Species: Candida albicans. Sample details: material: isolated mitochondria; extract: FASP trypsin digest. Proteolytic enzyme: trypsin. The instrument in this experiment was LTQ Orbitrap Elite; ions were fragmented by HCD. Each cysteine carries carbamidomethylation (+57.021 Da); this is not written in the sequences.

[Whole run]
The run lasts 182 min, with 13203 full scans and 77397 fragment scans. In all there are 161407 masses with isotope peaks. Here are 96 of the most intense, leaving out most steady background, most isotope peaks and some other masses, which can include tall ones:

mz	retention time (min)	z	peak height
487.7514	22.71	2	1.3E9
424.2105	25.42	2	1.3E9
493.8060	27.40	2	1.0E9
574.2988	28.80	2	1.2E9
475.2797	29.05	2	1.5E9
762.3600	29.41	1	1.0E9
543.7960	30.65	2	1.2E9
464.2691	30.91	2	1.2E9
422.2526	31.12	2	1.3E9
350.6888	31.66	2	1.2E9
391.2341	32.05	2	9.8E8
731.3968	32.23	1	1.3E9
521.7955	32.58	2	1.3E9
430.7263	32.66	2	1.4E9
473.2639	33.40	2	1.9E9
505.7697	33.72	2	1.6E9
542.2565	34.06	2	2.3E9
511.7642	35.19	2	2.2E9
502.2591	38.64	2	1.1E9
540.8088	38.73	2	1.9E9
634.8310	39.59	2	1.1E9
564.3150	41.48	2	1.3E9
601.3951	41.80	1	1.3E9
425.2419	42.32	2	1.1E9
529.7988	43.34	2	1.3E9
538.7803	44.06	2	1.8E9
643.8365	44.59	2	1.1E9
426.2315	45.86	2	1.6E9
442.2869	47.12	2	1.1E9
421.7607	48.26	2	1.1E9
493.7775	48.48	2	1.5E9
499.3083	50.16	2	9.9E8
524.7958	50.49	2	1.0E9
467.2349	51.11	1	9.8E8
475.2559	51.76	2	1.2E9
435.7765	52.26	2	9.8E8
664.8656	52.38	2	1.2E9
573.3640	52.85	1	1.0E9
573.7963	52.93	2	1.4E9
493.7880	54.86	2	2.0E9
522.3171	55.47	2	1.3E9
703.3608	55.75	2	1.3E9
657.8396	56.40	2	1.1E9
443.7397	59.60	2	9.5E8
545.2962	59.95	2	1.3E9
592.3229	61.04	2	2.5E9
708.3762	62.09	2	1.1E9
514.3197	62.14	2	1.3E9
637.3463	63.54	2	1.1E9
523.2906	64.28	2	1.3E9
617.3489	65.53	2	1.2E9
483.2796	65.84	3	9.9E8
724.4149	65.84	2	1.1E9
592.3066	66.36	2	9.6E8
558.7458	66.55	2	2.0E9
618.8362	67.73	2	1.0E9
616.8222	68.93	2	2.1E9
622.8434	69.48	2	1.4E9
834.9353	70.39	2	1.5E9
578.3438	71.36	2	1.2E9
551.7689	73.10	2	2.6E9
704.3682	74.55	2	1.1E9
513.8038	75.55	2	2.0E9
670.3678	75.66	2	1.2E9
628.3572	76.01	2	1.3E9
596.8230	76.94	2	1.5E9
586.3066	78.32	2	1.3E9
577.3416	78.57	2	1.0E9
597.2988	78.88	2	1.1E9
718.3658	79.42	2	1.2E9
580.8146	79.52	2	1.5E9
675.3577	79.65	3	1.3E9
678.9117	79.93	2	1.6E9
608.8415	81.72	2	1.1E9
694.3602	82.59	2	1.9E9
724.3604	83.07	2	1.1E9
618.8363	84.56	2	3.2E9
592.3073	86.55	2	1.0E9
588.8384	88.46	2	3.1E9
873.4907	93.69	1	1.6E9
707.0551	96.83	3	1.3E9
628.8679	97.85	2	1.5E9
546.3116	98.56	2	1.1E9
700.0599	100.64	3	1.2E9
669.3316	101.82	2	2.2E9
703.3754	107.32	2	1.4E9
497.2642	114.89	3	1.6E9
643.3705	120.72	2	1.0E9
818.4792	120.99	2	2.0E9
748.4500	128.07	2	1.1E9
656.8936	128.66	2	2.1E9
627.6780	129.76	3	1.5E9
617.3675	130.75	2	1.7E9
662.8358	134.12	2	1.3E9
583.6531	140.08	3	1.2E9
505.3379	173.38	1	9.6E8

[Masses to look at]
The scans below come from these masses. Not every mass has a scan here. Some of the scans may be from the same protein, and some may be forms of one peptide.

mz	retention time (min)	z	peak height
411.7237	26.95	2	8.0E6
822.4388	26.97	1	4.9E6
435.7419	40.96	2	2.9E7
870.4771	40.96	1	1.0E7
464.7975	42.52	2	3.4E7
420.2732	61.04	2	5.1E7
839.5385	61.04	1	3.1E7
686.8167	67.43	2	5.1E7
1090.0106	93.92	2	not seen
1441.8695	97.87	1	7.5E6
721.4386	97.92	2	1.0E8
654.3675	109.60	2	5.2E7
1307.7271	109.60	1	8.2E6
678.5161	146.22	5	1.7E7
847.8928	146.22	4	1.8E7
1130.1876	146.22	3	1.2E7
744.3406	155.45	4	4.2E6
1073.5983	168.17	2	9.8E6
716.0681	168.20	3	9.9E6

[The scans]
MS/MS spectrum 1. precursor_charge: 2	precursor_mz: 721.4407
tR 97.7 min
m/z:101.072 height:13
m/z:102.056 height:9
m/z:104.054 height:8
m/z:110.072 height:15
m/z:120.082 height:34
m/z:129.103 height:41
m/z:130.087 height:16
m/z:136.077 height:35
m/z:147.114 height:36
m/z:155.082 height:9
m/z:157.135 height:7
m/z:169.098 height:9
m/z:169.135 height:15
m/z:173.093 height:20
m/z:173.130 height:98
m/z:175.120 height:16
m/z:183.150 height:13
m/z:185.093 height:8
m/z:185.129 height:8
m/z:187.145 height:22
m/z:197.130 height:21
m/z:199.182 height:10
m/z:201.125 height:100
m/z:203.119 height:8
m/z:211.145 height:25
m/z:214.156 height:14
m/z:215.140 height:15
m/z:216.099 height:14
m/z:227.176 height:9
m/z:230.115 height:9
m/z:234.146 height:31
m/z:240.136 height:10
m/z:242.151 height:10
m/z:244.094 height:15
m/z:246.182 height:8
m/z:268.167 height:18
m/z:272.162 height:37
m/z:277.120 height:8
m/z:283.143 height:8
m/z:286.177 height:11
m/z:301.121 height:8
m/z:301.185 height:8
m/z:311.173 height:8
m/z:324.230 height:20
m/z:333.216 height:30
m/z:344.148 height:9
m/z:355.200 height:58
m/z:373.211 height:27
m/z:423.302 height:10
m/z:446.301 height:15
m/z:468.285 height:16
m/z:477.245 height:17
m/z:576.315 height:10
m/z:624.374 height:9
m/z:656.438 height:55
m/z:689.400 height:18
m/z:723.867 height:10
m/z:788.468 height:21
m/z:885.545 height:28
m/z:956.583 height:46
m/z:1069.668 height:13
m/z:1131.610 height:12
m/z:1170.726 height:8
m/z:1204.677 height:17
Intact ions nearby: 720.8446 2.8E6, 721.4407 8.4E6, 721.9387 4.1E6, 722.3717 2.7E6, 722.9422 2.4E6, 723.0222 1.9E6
Peptide call: SLATIATQPLIVSK
Match confidence: 99%
From: Mitochondrial thiamine pyrophosphate carrier 1 (ANT1, Q5AAQ7)
Interpreted peaks:
201.13  b2+
173.13  a2+
355.20  b4-H2O+
656.44  y6+
956.58  y9+
129.10  y1-H2O+
272.16  b3+
147.11  y1+
234.15  y2+
333.22  y3+
885.55  y8+
373.21  b4+
211.15  internal PL
187.15  internal TI-CO
197.13  internal TI-H2O
324.23  internal PLI
173.09  internal AT
268.17  internal LAT-H2O
468.29  b5-H2O+
130.09  y1-NH3+
446.30  y4+
215.14  internal TI
1069.67  y10+
183.15  internal PL-CO
101.07  Q immonium
286.18  internal LAT
199.18  internal LI-CO
423.30  internal PLIV
230.12  internal TQ
155.08  internal AT-H2O
227.18  internal LI
185.13  internal LA
1170.73  y11+
157.14  internal LA-CO

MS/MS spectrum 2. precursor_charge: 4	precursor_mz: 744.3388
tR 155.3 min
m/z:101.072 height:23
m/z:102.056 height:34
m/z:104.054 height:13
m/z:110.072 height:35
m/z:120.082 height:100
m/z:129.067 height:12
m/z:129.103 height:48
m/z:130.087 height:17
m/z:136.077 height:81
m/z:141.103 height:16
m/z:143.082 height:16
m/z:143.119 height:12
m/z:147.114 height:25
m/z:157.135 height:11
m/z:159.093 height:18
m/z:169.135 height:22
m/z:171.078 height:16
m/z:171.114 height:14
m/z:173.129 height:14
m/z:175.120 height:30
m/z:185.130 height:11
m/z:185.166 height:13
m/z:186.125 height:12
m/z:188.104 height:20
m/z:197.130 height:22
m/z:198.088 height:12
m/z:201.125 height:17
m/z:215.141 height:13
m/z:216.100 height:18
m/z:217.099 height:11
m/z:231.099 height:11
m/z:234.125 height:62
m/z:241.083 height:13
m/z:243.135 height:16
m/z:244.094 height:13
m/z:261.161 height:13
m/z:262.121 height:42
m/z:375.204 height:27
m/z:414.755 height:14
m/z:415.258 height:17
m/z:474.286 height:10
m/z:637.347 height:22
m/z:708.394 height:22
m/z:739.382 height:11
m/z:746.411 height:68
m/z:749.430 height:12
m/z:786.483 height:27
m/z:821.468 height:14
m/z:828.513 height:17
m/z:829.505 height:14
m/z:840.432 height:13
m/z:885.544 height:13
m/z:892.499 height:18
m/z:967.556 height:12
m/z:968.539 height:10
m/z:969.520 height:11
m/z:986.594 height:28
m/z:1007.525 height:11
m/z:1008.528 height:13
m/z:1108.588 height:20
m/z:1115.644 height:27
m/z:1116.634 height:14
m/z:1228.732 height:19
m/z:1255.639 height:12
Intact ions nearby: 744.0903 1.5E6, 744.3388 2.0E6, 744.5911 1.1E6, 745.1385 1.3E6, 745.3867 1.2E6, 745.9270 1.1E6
Peptide call: NTEEDDEEDIKFDHFTDALAYLWR selected as M+2
Match confidence: 90%
From: Mitochondrial thiamine pyrophosphate carrier 1 (ANT1, Q5AAQ7)
Interpreted peaks:
120.08  F immonium
136.08  Y immonium
110.07  H immonium
102.06  E immonium
175.12  y1+
708.39  y5+
637.35  y4+
188.10  a2+
1108.59  y9+
159.09  W immonium
892.50  y7+
216.10  b2+
821.47  y6+
1008.53  y8+ isotope
1255.64  y10+
198.09  b2-H2O+
1007.53  y8+
474.29  y3+

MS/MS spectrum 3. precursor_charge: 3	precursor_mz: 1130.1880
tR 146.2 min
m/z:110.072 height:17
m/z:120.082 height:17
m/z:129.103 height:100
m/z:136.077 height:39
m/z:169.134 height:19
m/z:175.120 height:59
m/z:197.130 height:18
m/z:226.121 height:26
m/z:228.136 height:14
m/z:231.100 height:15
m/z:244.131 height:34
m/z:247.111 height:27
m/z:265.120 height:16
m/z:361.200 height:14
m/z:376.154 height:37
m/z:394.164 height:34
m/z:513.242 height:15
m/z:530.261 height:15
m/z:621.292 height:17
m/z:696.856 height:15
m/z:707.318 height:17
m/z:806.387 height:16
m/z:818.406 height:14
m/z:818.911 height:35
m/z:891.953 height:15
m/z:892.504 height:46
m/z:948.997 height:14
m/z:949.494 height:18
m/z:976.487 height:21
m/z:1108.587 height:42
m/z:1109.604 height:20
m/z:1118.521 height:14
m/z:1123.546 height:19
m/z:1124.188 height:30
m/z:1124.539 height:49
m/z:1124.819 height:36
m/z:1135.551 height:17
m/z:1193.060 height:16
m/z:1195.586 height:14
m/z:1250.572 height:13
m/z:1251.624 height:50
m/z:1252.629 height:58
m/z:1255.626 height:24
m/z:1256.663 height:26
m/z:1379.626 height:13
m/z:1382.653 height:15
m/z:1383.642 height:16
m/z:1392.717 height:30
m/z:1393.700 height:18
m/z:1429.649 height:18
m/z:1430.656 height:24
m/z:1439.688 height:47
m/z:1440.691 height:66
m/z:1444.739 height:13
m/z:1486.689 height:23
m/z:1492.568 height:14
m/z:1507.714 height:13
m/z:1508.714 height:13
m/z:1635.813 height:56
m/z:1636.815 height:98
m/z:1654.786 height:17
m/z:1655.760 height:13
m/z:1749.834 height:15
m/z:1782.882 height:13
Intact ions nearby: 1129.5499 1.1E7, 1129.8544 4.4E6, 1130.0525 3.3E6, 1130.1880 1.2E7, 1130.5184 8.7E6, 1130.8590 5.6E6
Peptide call: ATDKNTEEDDEEDIKFDHFTDALAYLWR selected as M+1
Match confidence: 90%
From: Mitochondrial thiamine pyrophosphate carrier 1 (ANT1, Q5AAQ7)
Interpreted peaks:
1636.82  y13-H2O+
175.12  y1+
892.50  y7+
1108.59  y9+
136.08  Y immonium
818.91  y13-H2O++
1392.72  y11+
1124.19  p-NH3+++
1255.63  y10+
1486.69  y24++
1429.65  y23++
110.07  H immonium
120.08  F immonium
1654.79  y13+
891.95  y14++
696.86  y11++
530.26  b5+
1492.57  b13+
361.20  y2+
1508.71  y12+ isotope
1782.88  y14+
1507.71  y12+

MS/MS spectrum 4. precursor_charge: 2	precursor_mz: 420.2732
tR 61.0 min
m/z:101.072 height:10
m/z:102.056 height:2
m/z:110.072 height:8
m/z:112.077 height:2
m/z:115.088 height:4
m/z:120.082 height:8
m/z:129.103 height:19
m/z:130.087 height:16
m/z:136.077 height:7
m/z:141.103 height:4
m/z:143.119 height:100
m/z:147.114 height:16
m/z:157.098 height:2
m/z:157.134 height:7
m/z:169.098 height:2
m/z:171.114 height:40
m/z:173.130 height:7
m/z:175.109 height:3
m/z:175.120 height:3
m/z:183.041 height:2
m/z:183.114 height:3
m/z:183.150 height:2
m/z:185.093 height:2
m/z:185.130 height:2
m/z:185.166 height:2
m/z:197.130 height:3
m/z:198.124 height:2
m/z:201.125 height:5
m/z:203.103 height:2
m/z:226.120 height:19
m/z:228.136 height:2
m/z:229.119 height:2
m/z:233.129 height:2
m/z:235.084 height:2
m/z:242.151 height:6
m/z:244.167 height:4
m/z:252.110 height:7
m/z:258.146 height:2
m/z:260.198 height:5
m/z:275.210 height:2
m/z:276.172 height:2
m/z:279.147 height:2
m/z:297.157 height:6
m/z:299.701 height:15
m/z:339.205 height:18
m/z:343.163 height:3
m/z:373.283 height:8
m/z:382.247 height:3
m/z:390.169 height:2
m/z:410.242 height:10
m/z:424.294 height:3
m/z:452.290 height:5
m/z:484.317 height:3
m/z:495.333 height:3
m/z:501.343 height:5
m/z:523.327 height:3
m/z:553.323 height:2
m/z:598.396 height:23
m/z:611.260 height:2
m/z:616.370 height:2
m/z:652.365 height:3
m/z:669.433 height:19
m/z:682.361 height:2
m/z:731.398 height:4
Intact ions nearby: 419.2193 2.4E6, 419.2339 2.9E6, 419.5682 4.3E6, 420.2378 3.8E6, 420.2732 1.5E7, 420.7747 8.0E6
Peptide call: GIAPQLLK
Match confidence: 99%
From: Mitochondrial thiamine pyrophosphate carrier 1 (ANT1, Q5AAQ7)
Interpreted peaks:
143.12  a2+
171.11  b2+
598.40  y5+
129.10  y1-H2O+
669.43  y6+
226.12  internal PQ
339.21  b4+
130.09  y1-NH3+
147.11  y1+
299.70  y5++
410.24  internal IAPQ
101.07  Q immonium
373.28  y3+
157.13  internal IA-CO
297.16  internal APQ
242.15  b3+
452.29  internal PQLL
260.20  y2+
501.34  y4+
141.10  internal AP-CO
484.32  y4-NH3+
198.12  internal PQ-CO
169.10  internal AP
185.13  internal IA

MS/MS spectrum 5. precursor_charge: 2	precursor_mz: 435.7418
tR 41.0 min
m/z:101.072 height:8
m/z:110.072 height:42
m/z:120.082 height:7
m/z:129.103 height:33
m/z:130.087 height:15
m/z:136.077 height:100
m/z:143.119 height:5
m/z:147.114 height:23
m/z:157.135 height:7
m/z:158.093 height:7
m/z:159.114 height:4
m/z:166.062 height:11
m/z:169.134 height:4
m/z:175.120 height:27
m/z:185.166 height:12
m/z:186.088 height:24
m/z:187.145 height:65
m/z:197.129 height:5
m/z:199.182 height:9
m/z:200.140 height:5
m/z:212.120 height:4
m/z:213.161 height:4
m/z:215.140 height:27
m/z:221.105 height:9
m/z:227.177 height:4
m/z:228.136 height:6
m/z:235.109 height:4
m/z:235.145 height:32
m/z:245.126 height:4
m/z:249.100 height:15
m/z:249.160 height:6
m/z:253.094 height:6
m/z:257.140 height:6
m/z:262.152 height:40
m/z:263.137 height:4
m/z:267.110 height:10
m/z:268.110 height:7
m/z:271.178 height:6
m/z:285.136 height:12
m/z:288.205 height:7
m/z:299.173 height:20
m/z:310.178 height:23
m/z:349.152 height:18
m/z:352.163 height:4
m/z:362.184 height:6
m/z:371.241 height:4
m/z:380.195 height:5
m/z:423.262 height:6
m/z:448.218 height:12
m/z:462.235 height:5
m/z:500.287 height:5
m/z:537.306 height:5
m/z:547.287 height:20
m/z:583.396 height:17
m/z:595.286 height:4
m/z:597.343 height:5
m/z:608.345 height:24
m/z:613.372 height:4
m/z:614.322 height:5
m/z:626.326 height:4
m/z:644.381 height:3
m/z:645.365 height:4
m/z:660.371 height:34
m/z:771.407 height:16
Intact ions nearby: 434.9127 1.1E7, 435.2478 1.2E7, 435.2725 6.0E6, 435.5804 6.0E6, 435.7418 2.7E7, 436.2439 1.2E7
Peptide call: VYANLYK
Match confidence: 99%
From: Mitochondrial thiamine pyrophosphate carrier 1 (ANT1, Q5AAQ7)
Interpreted peaks:
136.08  Y immonium
129.10  y1-H2O+
235.15  a2+
608.35  y5+
310.18  y2+
147.11  y1+
299.17  internal ANL
349.15  internal YAN
771.41  y6+
130.09  y1-NH3+
448.22  b4+
423.26  y3+
537.31  y4+
462.24  internal YANL
263.14  b2+

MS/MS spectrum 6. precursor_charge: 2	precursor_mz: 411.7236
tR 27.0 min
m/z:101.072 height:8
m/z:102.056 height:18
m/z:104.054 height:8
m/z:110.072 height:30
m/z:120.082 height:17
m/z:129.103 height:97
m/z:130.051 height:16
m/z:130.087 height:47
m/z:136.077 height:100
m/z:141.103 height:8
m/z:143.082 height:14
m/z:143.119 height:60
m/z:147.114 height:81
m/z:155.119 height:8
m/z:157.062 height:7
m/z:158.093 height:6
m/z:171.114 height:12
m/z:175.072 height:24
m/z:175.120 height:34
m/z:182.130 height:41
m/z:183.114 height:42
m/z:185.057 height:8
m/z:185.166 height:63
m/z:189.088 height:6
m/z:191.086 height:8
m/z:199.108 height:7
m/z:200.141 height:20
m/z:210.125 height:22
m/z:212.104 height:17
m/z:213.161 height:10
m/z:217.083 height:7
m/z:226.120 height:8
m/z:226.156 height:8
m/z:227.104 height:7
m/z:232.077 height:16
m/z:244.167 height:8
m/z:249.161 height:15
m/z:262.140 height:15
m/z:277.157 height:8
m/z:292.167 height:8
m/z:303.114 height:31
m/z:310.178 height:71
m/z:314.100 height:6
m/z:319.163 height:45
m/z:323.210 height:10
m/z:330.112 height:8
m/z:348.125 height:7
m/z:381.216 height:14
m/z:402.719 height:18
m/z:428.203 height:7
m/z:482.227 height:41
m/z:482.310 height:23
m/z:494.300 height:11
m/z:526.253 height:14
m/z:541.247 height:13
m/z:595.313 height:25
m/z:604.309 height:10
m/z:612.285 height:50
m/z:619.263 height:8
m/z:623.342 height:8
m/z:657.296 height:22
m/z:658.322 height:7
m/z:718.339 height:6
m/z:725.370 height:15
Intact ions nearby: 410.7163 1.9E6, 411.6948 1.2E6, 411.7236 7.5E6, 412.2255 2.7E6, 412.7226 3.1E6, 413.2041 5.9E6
Peptide call: QVLYGDK
Match confidence: 99%
From: Mitochondrial thiamine pyrophosphate carrier 1 (ANT1, Q5AAQ7)
Interpreted peaks:
136.08  Y immonium
129.10  y1-H2O+
147.11  y1+
130.09  y1-NH3+
319.16  y3+
482.23  y4+
595.31  y5+
210.13  b2-H2O+
200.14  a2+
402.72  p-H2O++
262.14  y2+
323.21  b3-H2O+
101.07  a1+
658.32  b6-H2O+

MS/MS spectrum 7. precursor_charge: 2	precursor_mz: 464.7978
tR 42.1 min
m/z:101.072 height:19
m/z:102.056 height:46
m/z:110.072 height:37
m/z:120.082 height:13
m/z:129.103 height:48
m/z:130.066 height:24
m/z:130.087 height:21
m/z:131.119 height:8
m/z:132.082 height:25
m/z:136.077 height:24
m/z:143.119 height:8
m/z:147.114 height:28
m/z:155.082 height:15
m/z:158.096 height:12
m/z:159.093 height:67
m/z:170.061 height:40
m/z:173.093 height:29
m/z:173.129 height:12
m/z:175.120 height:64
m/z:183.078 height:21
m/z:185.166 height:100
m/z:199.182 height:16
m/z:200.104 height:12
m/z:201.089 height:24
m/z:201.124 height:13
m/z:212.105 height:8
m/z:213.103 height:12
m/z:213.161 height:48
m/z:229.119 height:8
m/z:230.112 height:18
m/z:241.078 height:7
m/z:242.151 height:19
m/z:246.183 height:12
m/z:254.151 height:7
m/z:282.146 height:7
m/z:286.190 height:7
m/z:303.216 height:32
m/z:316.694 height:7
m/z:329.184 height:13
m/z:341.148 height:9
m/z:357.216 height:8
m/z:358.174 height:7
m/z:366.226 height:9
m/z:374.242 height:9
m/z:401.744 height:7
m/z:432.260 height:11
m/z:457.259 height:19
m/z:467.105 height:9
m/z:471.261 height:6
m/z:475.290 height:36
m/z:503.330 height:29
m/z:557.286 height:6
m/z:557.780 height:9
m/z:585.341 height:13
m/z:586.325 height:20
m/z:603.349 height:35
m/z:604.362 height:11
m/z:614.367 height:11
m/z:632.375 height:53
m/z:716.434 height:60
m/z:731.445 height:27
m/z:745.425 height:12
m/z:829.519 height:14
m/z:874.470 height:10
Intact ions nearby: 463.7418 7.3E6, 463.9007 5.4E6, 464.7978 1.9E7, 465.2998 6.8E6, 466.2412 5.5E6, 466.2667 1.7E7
Peptide call: VLIQTQVK
Match confidence: 99%
From: Mitochondrial thiamine pyrophosphate carrier 1 (ANT1, Q5AAQ7)
Interpreted peaks:
185.17  a2+
716.43  y6+
129.10  y1-H2O+
213.16  b2+
475.29  y4+
603.35  y5+
147.11  y1+
130.09  y1-NH3+
586.33  y5-NH3+
101.07  Q immonium
829.52  y7+
329.18  internal TQV
585.34  y5-H2O+
246.18  y2+
374.24  y3+
357.22  y3-NH3+
358.17  internal QTQ
471.26  internal IQTQ

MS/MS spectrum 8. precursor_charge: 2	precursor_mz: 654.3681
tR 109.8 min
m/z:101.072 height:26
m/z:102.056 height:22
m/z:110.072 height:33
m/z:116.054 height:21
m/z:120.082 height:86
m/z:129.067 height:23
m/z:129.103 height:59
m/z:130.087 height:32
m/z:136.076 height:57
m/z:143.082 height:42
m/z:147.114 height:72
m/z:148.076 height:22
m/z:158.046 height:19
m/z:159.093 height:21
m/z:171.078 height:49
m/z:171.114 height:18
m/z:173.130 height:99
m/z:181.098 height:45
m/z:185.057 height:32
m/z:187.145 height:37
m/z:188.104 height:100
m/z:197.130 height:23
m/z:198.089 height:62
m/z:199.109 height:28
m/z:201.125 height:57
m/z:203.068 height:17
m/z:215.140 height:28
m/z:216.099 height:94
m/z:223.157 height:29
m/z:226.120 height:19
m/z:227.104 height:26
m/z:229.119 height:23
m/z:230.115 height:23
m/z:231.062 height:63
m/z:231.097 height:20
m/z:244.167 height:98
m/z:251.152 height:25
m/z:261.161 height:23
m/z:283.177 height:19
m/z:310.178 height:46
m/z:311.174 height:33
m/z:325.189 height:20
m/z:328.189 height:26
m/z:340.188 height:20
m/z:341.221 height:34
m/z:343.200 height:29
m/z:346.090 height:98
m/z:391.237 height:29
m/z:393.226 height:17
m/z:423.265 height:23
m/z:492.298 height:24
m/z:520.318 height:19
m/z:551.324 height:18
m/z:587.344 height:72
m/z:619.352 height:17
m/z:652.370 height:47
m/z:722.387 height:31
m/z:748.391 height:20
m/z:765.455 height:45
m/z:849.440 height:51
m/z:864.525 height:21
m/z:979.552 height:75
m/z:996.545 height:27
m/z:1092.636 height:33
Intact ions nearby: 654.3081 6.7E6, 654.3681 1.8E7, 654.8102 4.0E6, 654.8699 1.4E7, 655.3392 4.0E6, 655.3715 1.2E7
Peptide call: NTIDVLTQIYK
Match confidence: 99%
From: Mitochondrial thiamine pyrophosphate carrier 1 (ANT1, Q5AAQ7)
Interpreted peaks:
188.10  a2+
216.10  b2+
979.55  y8+
147.11  y1+
198.09  b2-H2O+
129.10  y1-H2O+
136.08  Y immonium
652.37  y5+
310.18  y2+
765.46  y6+
311.17  b3-H2O+
1092.64  y9+
130.09  y1-NH3+
343.20  internal LTQ
101.07  Q immonium
328.19  internal IDV
423.27  y3+
864.53  y7+
325.19  internal LTQ-H2O
551.32  y4+

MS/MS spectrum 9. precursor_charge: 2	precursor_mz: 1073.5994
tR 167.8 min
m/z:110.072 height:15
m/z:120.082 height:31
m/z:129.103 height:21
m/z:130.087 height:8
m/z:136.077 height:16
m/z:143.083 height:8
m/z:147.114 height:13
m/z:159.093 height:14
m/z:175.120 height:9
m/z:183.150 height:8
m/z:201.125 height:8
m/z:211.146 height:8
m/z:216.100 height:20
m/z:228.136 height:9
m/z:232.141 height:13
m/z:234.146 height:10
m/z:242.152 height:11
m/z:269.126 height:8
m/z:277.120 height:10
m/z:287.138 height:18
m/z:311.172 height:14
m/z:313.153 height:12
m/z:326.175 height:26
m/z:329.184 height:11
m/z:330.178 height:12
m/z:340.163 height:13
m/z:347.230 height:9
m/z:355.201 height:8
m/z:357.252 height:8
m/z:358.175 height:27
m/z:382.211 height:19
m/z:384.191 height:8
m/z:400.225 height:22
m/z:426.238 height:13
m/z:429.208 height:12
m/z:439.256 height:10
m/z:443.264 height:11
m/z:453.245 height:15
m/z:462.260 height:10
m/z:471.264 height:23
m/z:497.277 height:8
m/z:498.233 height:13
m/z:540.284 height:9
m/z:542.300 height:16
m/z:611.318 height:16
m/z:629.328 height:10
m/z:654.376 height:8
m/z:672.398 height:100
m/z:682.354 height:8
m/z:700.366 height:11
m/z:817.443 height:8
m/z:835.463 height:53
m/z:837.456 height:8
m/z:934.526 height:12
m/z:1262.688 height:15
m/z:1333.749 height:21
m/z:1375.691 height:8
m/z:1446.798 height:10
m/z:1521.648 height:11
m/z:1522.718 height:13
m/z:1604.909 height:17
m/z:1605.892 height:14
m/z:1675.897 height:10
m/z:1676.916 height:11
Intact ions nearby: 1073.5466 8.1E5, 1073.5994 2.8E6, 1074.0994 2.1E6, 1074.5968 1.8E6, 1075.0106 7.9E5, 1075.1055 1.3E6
Peptide call: AASGALASAIANTLVYPLDLSK
Match confidence: 99%
From: Mitochondrial thiamine pyrophosphate carrier 1 (ANT1, Q5AAQ7)
Interpreted peaks:
672.40  y6+
835.46  y7+
358.18  b5+
326.18  internal PLD
471.26  b6+
400.23  internal IANT
1333.75  y12+
129.10  y1-H2O+
216.10  internal NT
287.14  b4+
1604.91  y15+
542.30  b7+
136.08  Y immonium
611.32  b8-H2O+
453.25  b6-H2O+
311.17  internal NTL-H2O
340.16  b5-H2O+
147.11  y1+
934.53  y8+
330.18  a5+
700.37  b9+
329.18  internal NTL
242.15  internal GAL
443.26  a6+
234.15  y2+
462.26  y4+
629.33  b8+
439.26  internal PLDL
347.23  y3+
201.13  internal LS
183.15  internal PL-CO
817.44  y7-H2O+
211.15  internal PL
682.35  b9-H2O+
130.09  y1-NH3+
143.08  b2+
269.13  b4-H2O+
654.38  y6-H2O+

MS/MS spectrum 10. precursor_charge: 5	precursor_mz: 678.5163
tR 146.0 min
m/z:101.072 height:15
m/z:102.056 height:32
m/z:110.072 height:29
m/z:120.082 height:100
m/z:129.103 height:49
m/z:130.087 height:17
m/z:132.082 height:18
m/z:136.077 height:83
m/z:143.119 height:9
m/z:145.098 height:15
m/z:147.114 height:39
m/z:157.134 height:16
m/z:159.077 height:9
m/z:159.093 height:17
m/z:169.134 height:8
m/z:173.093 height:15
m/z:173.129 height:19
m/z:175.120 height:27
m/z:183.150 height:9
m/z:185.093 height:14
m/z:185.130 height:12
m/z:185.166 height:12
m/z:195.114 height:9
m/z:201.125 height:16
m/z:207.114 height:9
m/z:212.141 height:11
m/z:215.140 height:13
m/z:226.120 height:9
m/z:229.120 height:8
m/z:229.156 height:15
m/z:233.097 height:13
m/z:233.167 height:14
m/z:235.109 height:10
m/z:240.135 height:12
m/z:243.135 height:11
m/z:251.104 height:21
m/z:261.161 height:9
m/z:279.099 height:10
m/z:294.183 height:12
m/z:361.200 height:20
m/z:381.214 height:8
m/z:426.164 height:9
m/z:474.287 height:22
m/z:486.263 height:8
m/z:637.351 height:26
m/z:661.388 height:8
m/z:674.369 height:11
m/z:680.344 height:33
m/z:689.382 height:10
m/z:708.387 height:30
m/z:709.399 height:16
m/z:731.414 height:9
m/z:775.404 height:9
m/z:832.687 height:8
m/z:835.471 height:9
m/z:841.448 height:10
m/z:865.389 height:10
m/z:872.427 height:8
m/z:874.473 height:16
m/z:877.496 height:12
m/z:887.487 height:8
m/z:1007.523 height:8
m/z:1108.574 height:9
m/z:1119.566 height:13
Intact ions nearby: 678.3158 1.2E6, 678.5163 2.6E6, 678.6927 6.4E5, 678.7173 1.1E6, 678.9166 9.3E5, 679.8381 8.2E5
Peptide call: ATDKNTEEDDEEDIKFDHFTDALAYLWR selected as M+1
Match confidence: 85%
Alternative assignments: another sequence or form (confidence 15%)
From: Mitochondrial thiamine pyrophosphate carrier 1 (ANT1, Q5AAQ7)
Interpreted peaks:
120.08  F immonium
136.08  Y immonium
102.06  E immonium
708.39  y5+
110.07  H immonium
175.12  y1+
637.35  y4+
474.29  y3+
361.20  y2+
159.09  W immonium
145.10  a2+
173.09  b2+
1108.57  y9+
832.69  b21+++
486.26  internal EDIK

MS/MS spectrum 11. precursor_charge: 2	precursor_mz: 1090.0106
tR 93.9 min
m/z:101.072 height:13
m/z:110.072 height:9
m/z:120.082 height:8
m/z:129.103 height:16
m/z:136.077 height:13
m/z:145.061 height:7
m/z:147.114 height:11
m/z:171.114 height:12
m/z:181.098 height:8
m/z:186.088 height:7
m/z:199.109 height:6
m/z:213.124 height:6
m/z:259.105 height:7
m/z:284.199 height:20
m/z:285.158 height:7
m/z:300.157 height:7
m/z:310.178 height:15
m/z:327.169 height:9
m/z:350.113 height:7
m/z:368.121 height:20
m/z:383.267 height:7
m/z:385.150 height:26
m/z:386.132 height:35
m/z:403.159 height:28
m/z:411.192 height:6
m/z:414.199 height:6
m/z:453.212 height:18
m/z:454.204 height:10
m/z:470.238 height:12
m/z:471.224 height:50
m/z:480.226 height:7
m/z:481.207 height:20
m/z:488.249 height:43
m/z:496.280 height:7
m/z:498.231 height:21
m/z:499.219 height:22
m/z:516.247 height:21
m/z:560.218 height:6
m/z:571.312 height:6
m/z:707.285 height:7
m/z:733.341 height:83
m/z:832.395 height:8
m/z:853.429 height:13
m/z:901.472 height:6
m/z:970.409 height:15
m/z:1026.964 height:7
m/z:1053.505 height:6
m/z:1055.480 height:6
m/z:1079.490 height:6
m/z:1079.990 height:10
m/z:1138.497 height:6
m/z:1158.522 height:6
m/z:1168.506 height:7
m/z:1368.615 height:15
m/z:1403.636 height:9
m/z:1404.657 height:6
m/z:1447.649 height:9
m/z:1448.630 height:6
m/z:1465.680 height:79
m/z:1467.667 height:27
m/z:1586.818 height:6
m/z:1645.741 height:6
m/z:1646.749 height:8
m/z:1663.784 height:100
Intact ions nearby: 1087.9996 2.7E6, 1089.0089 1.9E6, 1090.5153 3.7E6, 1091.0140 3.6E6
Peptide call: SGSNGIPTPPSESDLEDSVYK
Match confidence: 99%
From: Mitochondrial thiamine pyrophosphate carrier 1 (ANT1, Q5AAQ7)
Interpreted peaks:
1663.78  y15+
733.34  y13++
1465.68  y13+
488.25  a6+
386.13  b5-NH3+
403.16  b5+
385.15  b5-H2O+
499.22  b6-NH3+
516.25  b6+
498.23  b6-H2O+
129.10  y1-H2O+
1368.62  y12+
310.18  y2+
136.08  Y immonium
853.43  y7+
171.11  internal GI
147.11  y1+
181.10  internal PT-H2O
1646.75  y15-NH3+
832.40  y15++
285.16  internal NGI
259.11  internal GSN
145.06  b2+
496.28  y4+
411.19  internal PPSE
199.11  internal PT

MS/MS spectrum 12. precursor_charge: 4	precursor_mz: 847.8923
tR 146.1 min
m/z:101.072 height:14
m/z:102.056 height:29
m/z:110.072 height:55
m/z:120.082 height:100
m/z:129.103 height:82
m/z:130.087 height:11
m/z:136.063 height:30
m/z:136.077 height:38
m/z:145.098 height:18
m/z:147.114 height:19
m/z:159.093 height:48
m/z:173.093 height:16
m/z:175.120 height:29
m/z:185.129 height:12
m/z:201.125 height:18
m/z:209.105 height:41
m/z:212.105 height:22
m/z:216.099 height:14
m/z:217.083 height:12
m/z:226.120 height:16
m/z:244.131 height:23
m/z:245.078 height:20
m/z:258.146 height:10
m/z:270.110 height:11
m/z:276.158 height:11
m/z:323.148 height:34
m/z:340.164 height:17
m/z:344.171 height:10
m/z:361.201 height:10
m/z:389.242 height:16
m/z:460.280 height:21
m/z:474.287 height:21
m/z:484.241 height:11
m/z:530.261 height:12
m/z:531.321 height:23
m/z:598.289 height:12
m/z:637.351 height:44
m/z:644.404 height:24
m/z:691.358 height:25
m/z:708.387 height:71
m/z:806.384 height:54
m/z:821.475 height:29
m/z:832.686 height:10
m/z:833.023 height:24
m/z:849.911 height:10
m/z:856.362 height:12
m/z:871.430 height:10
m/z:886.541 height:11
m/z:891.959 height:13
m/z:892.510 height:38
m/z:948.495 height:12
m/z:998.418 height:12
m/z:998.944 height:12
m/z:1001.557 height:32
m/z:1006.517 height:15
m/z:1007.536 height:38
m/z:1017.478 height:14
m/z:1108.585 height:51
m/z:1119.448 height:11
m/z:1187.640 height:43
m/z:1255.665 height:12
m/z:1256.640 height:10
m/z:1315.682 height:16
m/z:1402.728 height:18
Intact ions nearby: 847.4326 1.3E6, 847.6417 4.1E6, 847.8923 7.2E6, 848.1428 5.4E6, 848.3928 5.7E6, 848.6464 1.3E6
Peptide call: ATDKNTEEDDEEDIKFDHFTDALAYLWR selected as M+1
Match confidence: 99%
From: Mitochondrial thiamine pyrophosphate carrier 1 (ANT1, Q5AAQ7)
Interpreted peaks:
120.08  F immonium
708.39  y5+
110.07  H immonium
1108.59  y9+
159.09  W immonium
637.35  y4+
1007.54  y8+
892.51  y7+
136.08  Y immonium
175.12  y1+
821.48  y6+
102.06  E immonium
691.36  y5-NH3+
833.02  b21+++ isotope
244.13  internal DK
474.29  y3+
245.08  internal ED
145.10  a2+
173.09  b2+
216.10  internal NT
891.96  y14++
530.26  b5+
856.36  b22+++
1255.67  y10+
948.50  y15++
998.42  b17++
217.08  internal TD
185.13  internal AL
270.11  b3-H2O+
1119.45  b10+
344.17  y2-NH3+
361.20  y2+
832.69  b21+++

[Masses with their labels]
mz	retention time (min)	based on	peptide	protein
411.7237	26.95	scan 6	QVLYGDK	ANT1
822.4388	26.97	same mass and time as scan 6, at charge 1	QVLYGDK	ANT1
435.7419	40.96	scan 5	VYANLYK	ANT1
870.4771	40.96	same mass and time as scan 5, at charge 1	VYANLYK	ANT1
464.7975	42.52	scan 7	VLIQTQVK	ANT1
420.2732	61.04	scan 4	GIAPQLLK	ANT1
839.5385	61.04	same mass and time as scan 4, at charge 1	GIAPQLLK	ANT1
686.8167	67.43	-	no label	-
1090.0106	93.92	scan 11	SGSNGIPTPPSESDLEDSVYK	ANT1
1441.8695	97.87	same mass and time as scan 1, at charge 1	SLATIATQPLIVSK	ANT1
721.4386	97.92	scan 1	SLATIATQPLIVSK	ANT1
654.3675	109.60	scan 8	NTIDVLTQIYK	ANT1
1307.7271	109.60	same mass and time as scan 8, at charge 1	NTIDVLTQIYK	ANT1
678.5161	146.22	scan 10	ATDKNTEEDDEEDIKFDHFTDALAYLWR selected as M+1	ANT1
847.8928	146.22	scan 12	ATDKNTEEDDEEDIKFDHFTDALAYLWR selected as M+1	ANT1
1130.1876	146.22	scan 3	ATDKNTEEDDEEDIKFDHFTDALAYLWR selected as M+1	ANT1
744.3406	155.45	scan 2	NTEEDDEEDIKFDHFTDALAYLWR selected as M+2	ANT1
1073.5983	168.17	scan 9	AASGALASAIANTLVYPLDLSK	ANT1
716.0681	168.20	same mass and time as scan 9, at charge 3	AASGALASAIANTLVYPLDLSK	ANT1

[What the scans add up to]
- Scans 1, 2, 3, 4, 5, 6, 7, 8, 9, 10, 11 and 12: 10 peptides of Mitochondrial thiamine pyrophosphate carrier 1 (ANT1, Q5AAQ7). These scans cover residues 9-38, 44-64, 77-87, 122-128, 216-222, 239-252, 267-294 and 304-311 of its 345 residues.